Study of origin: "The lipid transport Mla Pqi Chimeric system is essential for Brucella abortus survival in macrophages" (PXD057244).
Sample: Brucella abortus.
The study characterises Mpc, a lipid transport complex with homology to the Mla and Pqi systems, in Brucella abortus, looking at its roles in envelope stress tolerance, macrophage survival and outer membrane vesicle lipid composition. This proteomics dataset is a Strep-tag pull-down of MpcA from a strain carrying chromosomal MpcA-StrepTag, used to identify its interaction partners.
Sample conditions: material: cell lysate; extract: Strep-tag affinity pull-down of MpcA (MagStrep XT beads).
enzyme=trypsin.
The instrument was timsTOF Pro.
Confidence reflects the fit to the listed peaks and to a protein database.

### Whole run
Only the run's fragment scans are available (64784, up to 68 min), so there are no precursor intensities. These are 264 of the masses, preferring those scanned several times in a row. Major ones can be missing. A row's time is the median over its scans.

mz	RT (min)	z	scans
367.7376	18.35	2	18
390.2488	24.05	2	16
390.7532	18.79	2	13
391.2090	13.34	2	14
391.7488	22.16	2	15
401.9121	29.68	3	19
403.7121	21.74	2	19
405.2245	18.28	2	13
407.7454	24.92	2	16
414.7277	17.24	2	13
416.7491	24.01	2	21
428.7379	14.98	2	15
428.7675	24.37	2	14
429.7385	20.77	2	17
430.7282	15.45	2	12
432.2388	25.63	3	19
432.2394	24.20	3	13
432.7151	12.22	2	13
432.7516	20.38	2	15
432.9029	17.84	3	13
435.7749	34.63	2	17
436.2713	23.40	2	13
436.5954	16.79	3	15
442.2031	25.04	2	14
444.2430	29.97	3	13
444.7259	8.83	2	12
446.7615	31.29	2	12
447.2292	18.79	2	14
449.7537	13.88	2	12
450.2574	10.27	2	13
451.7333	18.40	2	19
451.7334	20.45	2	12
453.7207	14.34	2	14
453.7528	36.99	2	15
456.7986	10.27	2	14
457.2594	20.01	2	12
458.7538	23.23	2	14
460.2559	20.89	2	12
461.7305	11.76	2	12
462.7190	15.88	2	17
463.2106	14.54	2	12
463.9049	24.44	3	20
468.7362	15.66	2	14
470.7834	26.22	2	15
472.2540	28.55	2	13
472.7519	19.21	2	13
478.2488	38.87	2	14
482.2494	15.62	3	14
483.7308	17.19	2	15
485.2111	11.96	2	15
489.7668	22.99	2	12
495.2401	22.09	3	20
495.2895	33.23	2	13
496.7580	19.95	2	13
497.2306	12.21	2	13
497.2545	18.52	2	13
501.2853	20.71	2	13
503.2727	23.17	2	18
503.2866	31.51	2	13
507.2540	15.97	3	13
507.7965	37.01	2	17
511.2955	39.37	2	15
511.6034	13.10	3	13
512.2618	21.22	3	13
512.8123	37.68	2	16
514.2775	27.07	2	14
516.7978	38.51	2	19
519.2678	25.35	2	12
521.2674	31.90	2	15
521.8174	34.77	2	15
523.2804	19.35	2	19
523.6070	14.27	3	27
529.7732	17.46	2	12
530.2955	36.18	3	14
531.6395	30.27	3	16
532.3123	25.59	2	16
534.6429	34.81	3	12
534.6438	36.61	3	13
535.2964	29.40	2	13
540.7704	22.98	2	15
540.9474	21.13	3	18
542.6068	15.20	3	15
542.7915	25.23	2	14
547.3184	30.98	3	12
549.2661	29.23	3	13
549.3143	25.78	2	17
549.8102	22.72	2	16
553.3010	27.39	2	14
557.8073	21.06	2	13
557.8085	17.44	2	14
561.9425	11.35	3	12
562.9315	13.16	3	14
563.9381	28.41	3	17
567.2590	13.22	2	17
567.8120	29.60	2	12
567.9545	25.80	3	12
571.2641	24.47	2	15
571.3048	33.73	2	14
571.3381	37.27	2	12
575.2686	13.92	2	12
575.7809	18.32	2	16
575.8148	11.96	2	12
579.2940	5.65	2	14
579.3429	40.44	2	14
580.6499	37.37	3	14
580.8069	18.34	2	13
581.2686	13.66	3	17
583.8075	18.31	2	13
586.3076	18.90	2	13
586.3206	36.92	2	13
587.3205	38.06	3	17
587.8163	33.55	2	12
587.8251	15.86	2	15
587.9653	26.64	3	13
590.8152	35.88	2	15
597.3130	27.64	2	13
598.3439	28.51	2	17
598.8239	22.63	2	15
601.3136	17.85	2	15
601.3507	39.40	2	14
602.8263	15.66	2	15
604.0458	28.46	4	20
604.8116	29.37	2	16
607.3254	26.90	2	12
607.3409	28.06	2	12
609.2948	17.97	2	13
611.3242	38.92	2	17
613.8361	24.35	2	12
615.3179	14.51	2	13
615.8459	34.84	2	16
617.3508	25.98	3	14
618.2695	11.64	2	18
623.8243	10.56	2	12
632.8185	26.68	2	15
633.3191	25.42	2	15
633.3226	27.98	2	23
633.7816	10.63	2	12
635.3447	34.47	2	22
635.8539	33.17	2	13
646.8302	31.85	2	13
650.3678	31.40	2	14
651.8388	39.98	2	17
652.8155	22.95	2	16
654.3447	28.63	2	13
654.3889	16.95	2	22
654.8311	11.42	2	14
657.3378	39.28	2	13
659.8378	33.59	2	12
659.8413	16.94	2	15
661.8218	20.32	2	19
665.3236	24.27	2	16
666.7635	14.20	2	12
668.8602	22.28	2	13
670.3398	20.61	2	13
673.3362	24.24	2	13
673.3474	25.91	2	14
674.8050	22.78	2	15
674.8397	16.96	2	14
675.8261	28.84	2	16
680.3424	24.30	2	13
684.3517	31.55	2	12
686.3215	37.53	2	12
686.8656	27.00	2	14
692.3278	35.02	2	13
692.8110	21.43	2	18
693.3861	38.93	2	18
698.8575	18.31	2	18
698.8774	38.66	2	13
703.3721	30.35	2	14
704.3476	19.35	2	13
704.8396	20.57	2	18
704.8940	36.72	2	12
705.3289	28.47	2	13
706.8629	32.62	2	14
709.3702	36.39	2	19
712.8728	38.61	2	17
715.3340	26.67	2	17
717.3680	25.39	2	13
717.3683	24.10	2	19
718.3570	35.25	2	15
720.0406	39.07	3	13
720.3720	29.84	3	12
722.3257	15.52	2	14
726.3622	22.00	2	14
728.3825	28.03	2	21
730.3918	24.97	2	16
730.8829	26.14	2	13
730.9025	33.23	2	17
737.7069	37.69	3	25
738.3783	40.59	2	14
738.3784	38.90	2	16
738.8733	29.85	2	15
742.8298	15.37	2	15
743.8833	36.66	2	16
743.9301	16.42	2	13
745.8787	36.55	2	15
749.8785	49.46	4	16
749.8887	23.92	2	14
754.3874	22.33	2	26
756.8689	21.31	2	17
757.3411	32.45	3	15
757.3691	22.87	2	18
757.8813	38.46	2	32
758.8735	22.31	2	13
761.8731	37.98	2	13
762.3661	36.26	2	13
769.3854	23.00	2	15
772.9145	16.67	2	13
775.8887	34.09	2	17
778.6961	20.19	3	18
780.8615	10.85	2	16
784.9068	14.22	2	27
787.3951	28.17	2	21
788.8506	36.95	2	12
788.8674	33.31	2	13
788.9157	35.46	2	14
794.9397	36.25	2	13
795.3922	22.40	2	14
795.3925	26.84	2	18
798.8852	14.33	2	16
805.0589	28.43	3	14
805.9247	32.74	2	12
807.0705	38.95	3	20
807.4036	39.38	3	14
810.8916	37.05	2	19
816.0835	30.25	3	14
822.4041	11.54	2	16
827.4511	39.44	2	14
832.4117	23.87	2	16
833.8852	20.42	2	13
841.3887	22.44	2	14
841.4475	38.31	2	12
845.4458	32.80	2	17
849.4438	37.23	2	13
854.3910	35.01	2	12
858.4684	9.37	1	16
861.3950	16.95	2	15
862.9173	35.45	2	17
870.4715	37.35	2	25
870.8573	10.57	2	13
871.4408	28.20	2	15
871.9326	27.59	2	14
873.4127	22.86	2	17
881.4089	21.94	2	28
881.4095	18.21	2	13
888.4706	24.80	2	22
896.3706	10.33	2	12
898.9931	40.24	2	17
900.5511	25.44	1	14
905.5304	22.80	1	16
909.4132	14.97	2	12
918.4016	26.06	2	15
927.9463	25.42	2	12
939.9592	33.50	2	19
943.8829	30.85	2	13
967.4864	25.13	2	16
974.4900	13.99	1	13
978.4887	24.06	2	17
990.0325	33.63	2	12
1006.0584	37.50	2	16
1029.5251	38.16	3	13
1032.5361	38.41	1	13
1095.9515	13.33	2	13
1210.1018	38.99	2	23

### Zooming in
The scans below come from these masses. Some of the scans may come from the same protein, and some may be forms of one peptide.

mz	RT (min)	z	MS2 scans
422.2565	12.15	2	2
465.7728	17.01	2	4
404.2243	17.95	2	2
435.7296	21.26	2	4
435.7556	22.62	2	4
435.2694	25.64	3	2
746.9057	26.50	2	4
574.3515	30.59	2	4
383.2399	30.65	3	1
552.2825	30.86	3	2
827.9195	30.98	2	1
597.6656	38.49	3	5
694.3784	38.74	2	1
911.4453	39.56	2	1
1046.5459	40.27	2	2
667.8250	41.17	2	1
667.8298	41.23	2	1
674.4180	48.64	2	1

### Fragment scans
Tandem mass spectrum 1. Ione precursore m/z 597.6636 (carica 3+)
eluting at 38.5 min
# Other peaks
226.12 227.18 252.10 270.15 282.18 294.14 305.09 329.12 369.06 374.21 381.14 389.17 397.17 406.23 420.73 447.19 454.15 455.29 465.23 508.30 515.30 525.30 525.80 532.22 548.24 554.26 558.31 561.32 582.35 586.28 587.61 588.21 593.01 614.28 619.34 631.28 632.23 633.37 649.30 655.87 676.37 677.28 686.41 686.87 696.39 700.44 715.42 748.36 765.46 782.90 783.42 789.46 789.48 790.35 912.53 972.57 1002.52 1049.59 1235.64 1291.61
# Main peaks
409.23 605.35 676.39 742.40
Suggested sequence: LLVETDAPYLAPVPHR [99%]
Source protein: Hydrolase, TatD family (BruAb1_1002, Q57DD2)
Assignments:
227.18	b2
282.18	int LAP
374.21	int PYL
409.23	y3
447.19	int DAPY
455.29	b4
508.30	y4
525.30	y9++
605.35	y5
676.39	y6
742.40	b7
782.90	y14++
789.48	y7
1002.52	b9
1049.59	y9
1235.64	y11

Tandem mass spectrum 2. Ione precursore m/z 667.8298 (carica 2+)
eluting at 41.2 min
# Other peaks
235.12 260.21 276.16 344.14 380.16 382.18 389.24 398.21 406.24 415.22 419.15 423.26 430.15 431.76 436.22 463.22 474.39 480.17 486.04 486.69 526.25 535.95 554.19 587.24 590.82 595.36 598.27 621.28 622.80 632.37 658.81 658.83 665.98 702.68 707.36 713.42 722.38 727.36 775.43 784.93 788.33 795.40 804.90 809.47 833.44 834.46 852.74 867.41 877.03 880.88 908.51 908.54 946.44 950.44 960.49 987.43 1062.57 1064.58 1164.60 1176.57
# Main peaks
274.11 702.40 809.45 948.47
Suggested sequence: SADIDMAEILEK [99%]
Source protein: Hydrolase, TatD family (BruAb1_1002, Q57DD2)
Assignments:
274.11	b3
276.16	y2
344.14	int DID
389.24	y3
658.83	parent-H2O++
702.40	y6
833.44	y7
946.44	b9
948.47	y8
1176.57	y10

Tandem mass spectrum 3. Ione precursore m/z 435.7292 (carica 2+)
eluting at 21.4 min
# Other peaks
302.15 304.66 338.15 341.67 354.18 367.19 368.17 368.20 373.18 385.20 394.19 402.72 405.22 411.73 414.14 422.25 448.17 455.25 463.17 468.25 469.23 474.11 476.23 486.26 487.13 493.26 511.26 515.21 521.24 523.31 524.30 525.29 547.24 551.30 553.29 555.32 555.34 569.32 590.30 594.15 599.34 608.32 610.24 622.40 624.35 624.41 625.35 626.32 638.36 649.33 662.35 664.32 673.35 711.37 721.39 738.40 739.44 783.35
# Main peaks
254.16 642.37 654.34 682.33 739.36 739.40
Suggested sequence: MPRPAEGI [99%]
Source protein: Hydrolase, TatD family (BruAb1_1002, Q57DD2)
Assignments:
341.67	b6++
367.19	b3-H2O
385.20	b3
422.25	int PRPA
468.25	y5-H2O
486.26	y5
525.29	a5
553.29	b5
608.32	int PRPAEG
624.35	y6-H2O
642.37	y6
654.34	a6
664.32	b6-H2O
682.33	b6
721.39	y7-H2O
739.36	b7
739.40	y7

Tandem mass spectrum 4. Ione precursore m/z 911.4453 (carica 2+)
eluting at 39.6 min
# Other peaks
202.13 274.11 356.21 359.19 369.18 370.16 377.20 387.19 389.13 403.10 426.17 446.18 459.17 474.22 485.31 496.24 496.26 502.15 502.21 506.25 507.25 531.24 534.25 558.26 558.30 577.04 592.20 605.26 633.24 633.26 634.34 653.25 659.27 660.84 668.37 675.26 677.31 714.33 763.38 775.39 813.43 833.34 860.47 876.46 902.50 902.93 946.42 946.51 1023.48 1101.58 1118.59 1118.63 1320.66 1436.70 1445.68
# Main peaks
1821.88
Relative to scan 2, the neutral mass is about 487.23 Da heavier. Recurring here: that scan's b3 and b9. Moved by the same mass: that scan's y2 to 763.38 (y6 here), y3 to 876.46 (y7 here), y7 to 1320.66 (y11 here).
Suggested sequence: SADIDMAEILEKETEK [99%]
Source protein: Hydrolase, TatD family (BruAb1_1002, Q57DD2)
Assignments:
274.11	b3
359.19	y3-H2O
369.18	b4-H2O
377.20	y3
387.19	b4
474.22	a5
502.21	b5
506.25	y4
605.26	a6
633.26	b6
634.34	y5
660.84	y11++
714.33	b13-H2O++
763.38	y6
833.34	b8
876.46	y7
902.93	parent-NH3++
946.42	b9
1101.58	y9-NH3
1118.59	y9
1320.66	y11
1445.68	b13
1821.88	parent

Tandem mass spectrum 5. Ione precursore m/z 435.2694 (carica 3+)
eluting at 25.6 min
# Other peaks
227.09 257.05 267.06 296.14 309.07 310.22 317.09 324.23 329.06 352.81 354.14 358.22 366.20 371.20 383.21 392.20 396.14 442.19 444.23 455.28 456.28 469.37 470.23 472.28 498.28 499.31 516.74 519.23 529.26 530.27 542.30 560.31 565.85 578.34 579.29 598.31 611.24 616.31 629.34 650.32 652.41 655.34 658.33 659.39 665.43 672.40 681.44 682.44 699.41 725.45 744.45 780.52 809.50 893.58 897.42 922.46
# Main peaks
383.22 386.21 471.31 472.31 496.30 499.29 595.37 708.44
Suggested sequence: RTQLPLVIHAR [99%]
Source protein: Hydrolase, TatD family (BruAb1_1002, Q57DD2)
Assignments:
358.22	a3
383.22	y3
386.21	b3
471.31	a4
496.30	y4
499.29	b4
578.34	b5-H2O
595.37	y5
708.44	y6

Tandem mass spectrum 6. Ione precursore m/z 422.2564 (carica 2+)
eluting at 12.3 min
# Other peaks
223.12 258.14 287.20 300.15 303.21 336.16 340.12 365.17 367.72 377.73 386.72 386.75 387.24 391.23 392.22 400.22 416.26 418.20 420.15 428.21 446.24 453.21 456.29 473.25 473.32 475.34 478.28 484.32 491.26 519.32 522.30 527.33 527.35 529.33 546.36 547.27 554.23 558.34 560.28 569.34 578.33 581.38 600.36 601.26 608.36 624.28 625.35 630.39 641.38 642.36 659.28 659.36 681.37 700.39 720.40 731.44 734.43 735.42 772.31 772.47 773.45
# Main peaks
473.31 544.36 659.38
Suggested sequence: ALDAGIKR [99%]
Source protein: Hydrolase, TatD family (BruAb1_1002, Q57DD2)
Assignments:
300.15	b3
377.73	y7-H2O++
428.21	b5
456.29	y4-NH3
473.32	y4
527.33	y5-NH3
544.36	y5
641.38	y6-H2O
642.36	y6-NH3
659.38	y6
772.47	y7

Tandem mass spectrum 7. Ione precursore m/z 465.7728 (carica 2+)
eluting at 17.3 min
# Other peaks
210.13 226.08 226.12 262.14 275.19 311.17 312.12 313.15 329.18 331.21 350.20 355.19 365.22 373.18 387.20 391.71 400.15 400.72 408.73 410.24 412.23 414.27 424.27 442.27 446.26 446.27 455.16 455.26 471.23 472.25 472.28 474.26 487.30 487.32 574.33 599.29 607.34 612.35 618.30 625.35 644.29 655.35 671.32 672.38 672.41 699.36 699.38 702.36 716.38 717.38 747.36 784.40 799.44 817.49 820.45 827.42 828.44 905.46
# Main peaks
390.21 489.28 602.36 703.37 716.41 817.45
Suggested sequence: LTNIVQSR [99%]
Source protein: Lipoprotein, hypothetical (BruAb1_1027, Q57DA7)
Assignments:
311.17	b3-H2O
329.18	b3
373.18	y3-NH3
390.21	y3
400.72	y7-NH3++
414.27	a4
442.27	b4
455.26	int NIVQ
472.25	y4-NH3
489.28	y4
602.36	y5
716.41	y6
799.44	y7-H2O
817.45	y7

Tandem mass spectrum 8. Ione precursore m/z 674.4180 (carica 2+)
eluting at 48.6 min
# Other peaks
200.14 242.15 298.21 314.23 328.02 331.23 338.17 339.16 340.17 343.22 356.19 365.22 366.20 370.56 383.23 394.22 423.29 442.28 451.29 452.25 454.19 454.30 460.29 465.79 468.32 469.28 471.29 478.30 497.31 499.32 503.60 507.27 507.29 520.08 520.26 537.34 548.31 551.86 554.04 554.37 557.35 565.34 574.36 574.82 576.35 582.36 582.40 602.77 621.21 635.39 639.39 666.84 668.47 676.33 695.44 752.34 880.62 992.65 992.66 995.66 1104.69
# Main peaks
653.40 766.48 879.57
Suggested sequence: NLQLLIPGPAALK [90%]
Source protein: Lipoprotein, hypothetical (BruAb1_1027, Q57DA7)
Assignments:
200.14	a2
242.15	int LQ
331.23	y3
339.16	b3-NH3
356.19	b3
365.22	int IPGP
452.25	b4-NH3
468.32	int LQLL
469.28	b4
499.32	y5
507.29	int PGPAAL
554.37	a5
565.34	b5-NH3
582.36	b5
653.40	y7
695.44	b6
766.48	y8
879.57	y9
992.65	y10

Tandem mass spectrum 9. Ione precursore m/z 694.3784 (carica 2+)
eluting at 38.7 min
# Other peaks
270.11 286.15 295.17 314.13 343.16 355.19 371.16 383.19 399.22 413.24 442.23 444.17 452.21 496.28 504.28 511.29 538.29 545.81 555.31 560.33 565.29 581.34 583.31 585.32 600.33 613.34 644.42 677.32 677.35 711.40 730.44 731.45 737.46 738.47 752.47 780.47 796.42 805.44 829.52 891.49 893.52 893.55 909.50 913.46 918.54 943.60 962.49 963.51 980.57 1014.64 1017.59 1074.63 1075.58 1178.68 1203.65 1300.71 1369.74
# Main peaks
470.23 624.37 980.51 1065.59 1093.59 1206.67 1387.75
Suggested sequence: unassigned

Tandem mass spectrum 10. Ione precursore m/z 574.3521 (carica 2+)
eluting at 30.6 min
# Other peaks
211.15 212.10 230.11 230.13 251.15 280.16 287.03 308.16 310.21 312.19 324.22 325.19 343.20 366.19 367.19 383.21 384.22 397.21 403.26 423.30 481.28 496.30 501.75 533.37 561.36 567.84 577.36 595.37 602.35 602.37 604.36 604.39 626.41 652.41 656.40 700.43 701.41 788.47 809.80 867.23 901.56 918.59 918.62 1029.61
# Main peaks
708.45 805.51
Relative to scan 5, the neutral mass is about 156.10 Da lighter. The peaks in common include scan 5's y3, y4, y5 and y6. Moved by the same mass: that scan's b3 to 230.11 (b2 here), b4 to 343.20 (b3 here).
Suggested sequence: TQLPLVIHAR [99%]
Source protein: Hydrolase, TatD family (BruAb1_1002, Q57DD2)
Assignments:
230.11	b2
310.21	int PLV
325.19	b3-H2O
343.20	b3
366.19	y3-NH3
383.21	y3
403.26	y7++
423.30	int LPLV
496.30	y4
595.37	y5
652.41	b6
708.45	y6
788.47	y7-NH3
805.51	y7
901.56	y8-NH3
918.59	y8
1029.61	y9-NH3

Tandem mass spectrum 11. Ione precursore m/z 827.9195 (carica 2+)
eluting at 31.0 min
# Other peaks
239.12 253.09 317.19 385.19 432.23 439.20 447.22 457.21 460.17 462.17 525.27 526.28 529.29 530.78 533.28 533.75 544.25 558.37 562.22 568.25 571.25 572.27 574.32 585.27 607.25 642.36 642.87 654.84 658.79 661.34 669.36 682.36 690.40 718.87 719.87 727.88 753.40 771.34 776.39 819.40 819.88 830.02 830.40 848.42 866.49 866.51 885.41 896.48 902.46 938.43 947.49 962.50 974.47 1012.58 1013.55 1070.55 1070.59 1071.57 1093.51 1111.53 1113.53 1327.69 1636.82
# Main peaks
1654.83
Suggested sequence: EAQQQGFLAHIDAAR [99%]
Source protein: Hydrolase, TatD family (BruAb1_1002, Q57DD2)
Assignments:
317.19	y3
385.19	int QQQ
432.23	y4
439.20	b4-H2O
457.21	b4
585.27	b5
654.84	y12-H2O++
682.36	y6
718.87	y13-H2O++
727.88	y13++
753.40	y7
771.34	b7-H2O
819.40	parent-NH3++
866.49	y8
885.41	b8-NH3
1013.55	y9
1070.59	y10
1093.51	b10-NH3
1654.83	parent

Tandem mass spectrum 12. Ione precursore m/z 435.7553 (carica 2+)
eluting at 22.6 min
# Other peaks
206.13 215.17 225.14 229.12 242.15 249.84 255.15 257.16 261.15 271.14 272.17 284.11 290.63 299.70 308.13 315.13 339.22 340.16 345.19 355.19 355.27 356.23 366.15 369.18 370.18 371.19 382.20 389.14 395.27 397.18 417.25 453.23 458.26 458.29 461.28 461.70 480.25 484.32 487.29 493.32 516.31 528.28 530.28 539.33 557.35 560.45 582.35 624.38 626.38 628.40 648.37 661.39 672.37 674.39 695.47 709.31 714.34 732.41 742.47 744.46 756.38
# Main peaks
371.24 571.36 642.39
Suggested sequence: EVASIVPR [99%]
Source protein: Hydrolase, TatD family (BruAb1_1002, Q57DD2)
Assignments:
229.12	b2
255.15	y2-NH3
272.17	y2
369.18	b4-H2O
371.24	y3
484.32	y4
571.36	y5
624.38	y6-H2O
642.39	y6

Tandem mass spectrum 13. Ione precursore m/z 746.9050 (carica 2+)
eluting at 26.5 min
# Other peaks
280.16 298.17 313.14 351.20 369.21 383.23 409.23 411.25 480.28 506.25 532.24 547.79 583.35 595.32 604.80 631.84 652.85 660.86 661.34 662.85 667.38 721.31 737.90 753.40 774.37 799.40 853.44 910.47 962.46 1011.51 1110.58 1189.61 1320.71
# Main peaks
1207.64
Suggested sequence: TAIPVTGTSNAAYVK [99%]
Source protein: Lipoprotein, hypothetical (BruAb1_1027, Q57DA7)
Assignments:
280.16	int PVT-H2O
298.17	int PVT
383.23	b4
480.28	y4
506.25	y10++
583.35	b6
595.32	y12-H2O++
660.86	y13++
737.90	parent-H2O++
853.44	y8
910.47	y9
1011.51	y10
1110.58	y11
1189.61	y12-H2O
1207.64	y12
1320.71	y13

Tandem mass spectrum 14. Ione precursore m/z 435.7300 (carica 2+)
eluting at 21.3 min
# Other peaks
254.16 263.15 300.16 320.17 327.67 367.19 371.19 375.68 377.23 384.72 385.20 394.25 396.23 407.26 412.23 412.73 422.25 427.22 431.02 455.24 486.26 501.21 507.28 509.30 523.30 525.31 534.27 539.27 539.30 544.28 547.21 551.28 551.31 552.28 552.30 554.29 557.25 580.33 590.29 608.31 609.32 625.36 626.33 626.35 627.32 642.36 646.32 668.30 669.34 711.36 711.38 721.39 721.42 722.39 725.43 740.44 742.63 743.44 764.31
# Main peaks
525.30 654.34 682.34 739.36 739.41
The same precursor as scan 3 and at about the same time. Shared peaks include scan 3's b3, b6, b7, y5, y6 and y7.
Suggested sequence: MPRPAEGI [99%]
Source protein: Hydrolase, TatD family (BruAb1_1002, Q57DD2)
Assignments:
254.16	int PR
300.16	y3-H2O
367.19	b3-H2O
371.19	y4-H2O
385.20	b3
427.22	parent-NH3++
486.26	y5
642.36	y6
654.34	a6
682.34	b6
711.36	a7
721.39	y7-H2O
722.39	y7-NH3
739.36	b7
739.41	y7

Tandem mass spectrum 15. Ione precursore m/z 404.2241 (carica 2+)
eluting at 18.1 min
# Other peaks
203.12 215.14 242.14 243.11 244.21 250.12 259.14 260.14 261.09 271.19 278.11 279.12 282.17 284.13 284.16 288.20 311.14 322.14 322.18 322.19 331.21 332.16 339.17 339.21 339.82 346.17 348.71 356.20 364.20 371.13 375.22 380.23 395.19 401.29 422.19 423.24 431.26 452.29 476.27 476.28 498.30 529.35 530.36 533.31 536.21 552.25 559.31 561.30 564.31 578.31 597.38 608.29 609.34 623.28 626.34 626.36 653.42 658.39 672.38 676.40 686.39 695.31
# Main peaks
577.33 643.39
Suggested sequence: MVTISTR [90%]
Source protein: Hydrolase, TatD family (BruAb1_1002, Q57DD2)
Assignments:
203.12	a2
259.14	y2-NH3
332.16	b3
346.17	y3-NH3
476.28	y4
559.31	y5-H2O
577.33	y5
658.39	y6-H2O
676.40	y6

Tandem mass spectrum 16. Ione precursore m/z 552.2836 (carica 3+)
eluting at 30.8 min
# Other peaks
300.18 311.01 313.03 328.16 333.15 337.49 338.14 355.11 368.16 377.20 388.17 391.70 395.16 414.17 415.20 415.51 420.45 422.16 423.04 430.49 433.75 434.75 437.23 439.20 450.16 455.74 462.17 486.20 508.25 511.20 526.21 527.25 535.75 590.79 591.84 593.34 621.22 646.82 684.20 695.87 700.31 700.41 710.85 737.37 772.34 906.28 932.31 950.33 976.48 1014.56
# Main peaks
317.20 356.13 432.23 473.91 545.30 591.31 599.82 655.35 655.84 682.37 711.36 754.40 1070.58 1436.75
Same neutral mass as scan 11, in a different charge state and at about the same time. Shared peaks include scan 11's y3, y4, y6 and y10.
Suggested sequence: EAQQQGFLAHIDAAR [99%]
Source protein: Hydrolase, TatD family (BruAb1_1002, Q57DD2)
Assignments:
317.20	y3
377.20	y7++
432.23	y4
433.75	y8++
439.20	b4-H2O
545.30	y5
591.31	y11-NH3++
599.82	y11++
655.35	y12-NH3++
682.37	y6
754.40	y14-H2O++
772.34	b7-NH3
1070.58	y10
1436.75	y13-H2O

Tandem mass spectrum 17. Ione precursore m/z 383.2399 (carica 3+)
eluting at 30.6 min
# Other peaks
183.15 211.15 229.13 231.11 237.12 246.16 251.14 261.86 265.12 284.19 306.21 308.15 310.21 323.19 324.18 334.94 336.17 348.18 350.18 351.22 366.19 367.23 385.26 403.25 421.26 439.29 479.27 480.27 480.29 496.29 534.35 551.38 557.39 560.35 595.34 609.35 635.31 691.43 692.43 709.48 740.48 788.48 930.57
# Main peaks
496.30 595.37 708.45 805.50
Same neutral mass as scan 10, in a different charge state and at about the same time. Shared peaks include that scan's y4, y5, y6, y7 and y7++.
Suggested sequence: TQLPLVIHAR [90%]
Source protein: Hydrolase, TatD family (BruAb1_1002, Q57DD2)
Assignments:
211.15	int LP
229.13	y2-NH3
246.16	y2
310.21	int PLV
366.19	y3-NH3
403.25	y7++
479.27	y4-NH3
496.30	y4
595.37	y5
691.43	y6-NH3
708.45	y6
788.48	y7-NH3
805.50	y7

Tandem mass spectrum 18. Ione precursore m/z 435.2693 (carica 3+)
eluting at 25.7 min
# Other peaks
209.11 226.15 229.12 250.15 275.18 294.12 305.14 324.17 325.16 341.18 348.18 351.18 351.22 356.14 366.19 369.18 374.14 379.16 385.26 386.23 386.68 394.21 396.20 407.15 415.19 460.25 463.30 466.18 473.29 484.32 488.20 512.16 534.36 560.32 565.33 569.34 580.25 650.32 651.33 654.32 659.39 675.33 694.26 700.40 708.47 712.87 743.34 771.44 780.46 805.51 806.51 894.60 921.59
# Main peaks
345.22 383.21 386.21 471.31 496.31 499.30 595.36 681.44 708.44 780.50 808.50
The same precursor as scan 5 and at about the same time. The peaks in common include scan 5's b3, b4, y3, y4 and y5.
Suggested sequence: RTQLPLVIHAR [99%]
Source protein: Hydrolase, TatD family (BruAb1_1002, Q57DD2)
Assignments:
250.15	b4++
366.19	y3-NH3
369.18	b3-NH3
383.21	y3
386.21	b3
463.30	int LVIH
471.31	a4
496.31	y4
499.30	b4
595.36	y5
780.50	a7
805.51	y7
808.50	b7
921.59	b8

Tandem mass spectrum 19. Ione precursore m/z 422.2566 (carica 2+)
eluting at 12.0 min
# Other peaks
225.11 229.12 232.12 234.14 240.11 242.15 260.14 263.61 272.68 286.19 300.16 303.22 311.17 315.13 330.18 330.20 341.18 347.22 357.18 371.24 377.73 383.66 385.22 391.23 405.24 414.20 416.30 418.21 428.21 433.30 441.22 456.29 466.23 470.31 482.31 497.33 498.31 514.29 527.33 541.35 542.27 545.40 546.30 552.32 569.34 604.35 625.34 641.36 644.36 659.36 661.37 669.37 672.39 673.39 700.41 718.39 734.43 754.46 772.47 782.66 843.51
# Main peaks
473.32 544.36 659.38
Same precursor as scan 6 and at about the same time. Recurring here: that scan's b3, b5, y4, y5, y6 and y7.
Suggested sequence: ALDAGIKR [99%]
Source protein: Hydrolase, TatD family (BruAb1_1002, Q57DD2)
Assignments:
229.12	int LD
242.15	int AGI
272.68	y5++
286.19	y2-NH3
300.16	b3
303.22	y2
330.20	y6++
357.18	int LDAG
377.73	y7-H2O++
416.30	y3
428.21	b5
456.29	y4-NH3
473.32	y4
527.33	y5-NH3
544.36	y5
659.38	y6
754.46	y7-H2O
772.47	y7
843.51	parent

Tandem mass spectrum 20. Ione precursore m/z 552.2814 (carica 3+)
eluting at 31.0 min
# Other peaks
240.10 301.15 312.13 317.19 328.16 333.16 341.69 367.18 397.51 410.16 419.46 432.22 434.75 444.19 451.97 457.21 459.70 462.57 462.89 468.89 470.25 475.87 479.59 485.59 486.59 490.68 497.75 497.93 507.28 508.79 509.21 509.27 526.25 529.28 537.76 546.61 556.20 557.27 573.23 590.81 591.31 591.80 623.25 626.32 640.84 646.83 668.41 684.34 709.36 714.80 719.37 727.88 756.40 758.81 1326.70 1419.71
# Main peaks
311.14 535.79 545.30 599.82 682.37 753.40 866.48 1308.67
Same neutral mass as scan 11, in a different charge state and at about the same time. The peaks in common include that scan's b4, y3, y4, y6, y7, y8 and y13++.
Suggested sequence: EAQQQGFLAHIDAAR [99%]
Source protein: Hydrolase, TatD family (BruAb1_1002, Q57DD2)
Assignments:
301.15	a3
311.14	b3-H2O
317.19	y3
328.16	int AQQ
333.16	int QGF
341.69	y6++
432.22	y4
457.21	b4
485.59	y13+++
507.28	y9++
509.27	y14+++
535.79	y10++
545.30	y5
546.61	parent-NH3+++
590.81	y11-H2O++
591.31	y11-NH3++
599.82	y11++
682.37	y6
719.37	y13-NH3++
727.88	y13++
753.40	y7
866.48	y8
1308.67	y12-H2O
1326.70	y12

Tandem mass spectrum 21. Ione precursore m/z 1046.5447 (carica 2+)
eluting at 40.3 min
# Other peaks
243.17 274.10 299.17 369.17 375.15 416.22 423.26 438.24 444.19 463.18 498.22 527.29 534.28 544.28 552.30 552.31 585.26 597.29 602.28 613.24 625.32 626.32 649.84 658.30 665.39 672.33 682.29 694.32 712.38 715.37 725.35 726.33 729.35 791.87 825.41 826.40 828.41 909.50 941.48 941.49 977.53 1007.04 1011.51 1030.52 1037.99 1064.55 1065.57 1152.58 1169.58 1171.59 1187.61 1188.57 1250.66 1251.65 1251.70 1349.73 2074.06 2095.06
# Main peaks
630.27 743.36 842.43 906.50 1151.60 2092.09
Suggested sequence: ALDSENIVVSSAPGSIEYLK [99%]
Source protein: Lipoprotein, hypothetical (BruAb1_1027, Q57DA7)
Assignments:
243.17	y2-NH3
369.17	b4-H2O
423.26	y3
498.22	b5-H2O
602.28	a6
613.24	b6-NH3
630.27	b6
665.39	y5
715.37	a7
725.35	b7-H2O
726.33	b7-NH3
743.36	b7
842.43	b8
906.50	y8
941.49	b9
977.53	y9
1064.55	y10
1065.57	y10 isotope
1151.60	y11
1169.58	b12-NH3
1250.66	y12
1349.73	y13
2092.09	parent

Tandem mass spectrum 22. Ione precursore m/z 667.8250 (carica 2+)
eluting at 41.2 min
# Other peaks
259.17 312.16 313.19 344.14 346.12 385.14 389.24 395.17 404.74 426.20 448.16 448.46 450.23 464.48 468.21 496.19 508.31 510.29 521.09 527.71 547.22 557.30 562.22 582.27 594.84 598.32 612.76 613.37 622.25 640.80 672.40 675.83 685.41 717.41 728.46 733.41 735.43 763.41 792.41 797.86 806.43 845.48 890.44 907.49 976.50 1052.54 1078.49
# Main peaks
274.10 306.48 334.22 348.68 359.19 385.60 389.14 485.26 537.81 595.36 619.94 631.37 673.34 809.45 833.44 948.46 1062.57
The same precursor as scan 2 and at about the same time. Shared peaks include that scan's b3, y3, y7 and y8.
Suggested sequence: SADIDMAEILEK [90%]
Source protein: Hydrolase, TatD family (BruAb1_1002, Q57DD2)
Assignments:
274.10	b3
389.24	y3
631.37	y5
833.44	y7
948.46	y8

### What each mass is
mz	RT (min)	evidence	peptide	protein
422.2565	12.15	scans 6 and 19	ALDAGIKR	Hydrolase, TatD family (Q57DD2)
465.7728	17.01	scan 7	LTNIVQSR	Lipoprotein, hypothetical (Q57DA7)
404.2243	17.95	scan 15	MVTISTR	Hydrolase, TatD family (Q57DD2)
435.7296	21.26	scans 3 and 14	MPRPAEGI	Hydrolase, TatD family (Q57DD2)
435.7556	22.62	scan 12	EVASIVPR	Hydrolase, TatD family (Q57DD2)
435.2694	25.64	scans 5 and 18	RTQLPLVIHAR	Hydrolase, TatD family (Q57DD2)
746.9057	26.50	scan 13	TAIPVTGTSNAAYVK	Lipoprotein, hypothetical (Q57DA7)
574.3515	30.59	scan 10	TQLPLVIHAR	Hydrolase, TatD family (Q57DD2)
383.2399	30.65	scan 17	TQLPLVIHAR	Hydrolase, TatD family (Q57DD2)
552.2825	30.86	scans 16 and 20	EAQQQGFLAHIDAAR	Hydrolase, TatD family (Q57DD2)
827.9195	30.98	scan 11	EAQQQGFLAHIDAAR	Hydrolase, TatD family (Q57DD2)
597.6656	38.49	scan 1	LLVETDAPYLAPVPHR	Hydrolase, TatD family (Q57DD2)
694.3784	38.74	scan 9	unassigned	-
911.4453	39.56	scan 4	SADIDMAEILEKETEK	Hydrolase, TatD family (Q57DD2)
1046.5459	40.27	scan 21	ALDSENIVVSSAPGSIEYLK	Lipoprotein, hypothetical (Q57DA7)
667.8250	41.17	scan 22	SADIDMAEILEK	Hydrolase, TatD family (Q57DD2)
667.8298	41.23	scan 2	SADIDMAEILEK	Hydrolase, TatD family (Q57DD2)
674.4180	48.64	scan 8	NLQLLIPGPAALK	Lipoprotein, hypothetical (Q57DA7)

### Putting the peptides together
- Scans 1, 2, 3, 4, 5, 6, 10, 11, 12, 14, 15, 16, 17, 18, 19, 20 and 22: 10 peptides of Hydrolase, TatD family (BruAb1_1002, Q57DD2). These scans cover residues 25-39, 105-146, 189-196, 199-214 and 256-263 of its 263 residues.
- Scans 7, 8, 13 and 21: 4 peptides of Lipoprotein, hypothetical (BruAb1_1027, Q57DA7). These scans cover residues 49-81, 89-96 and 165-179 of its 200 residues.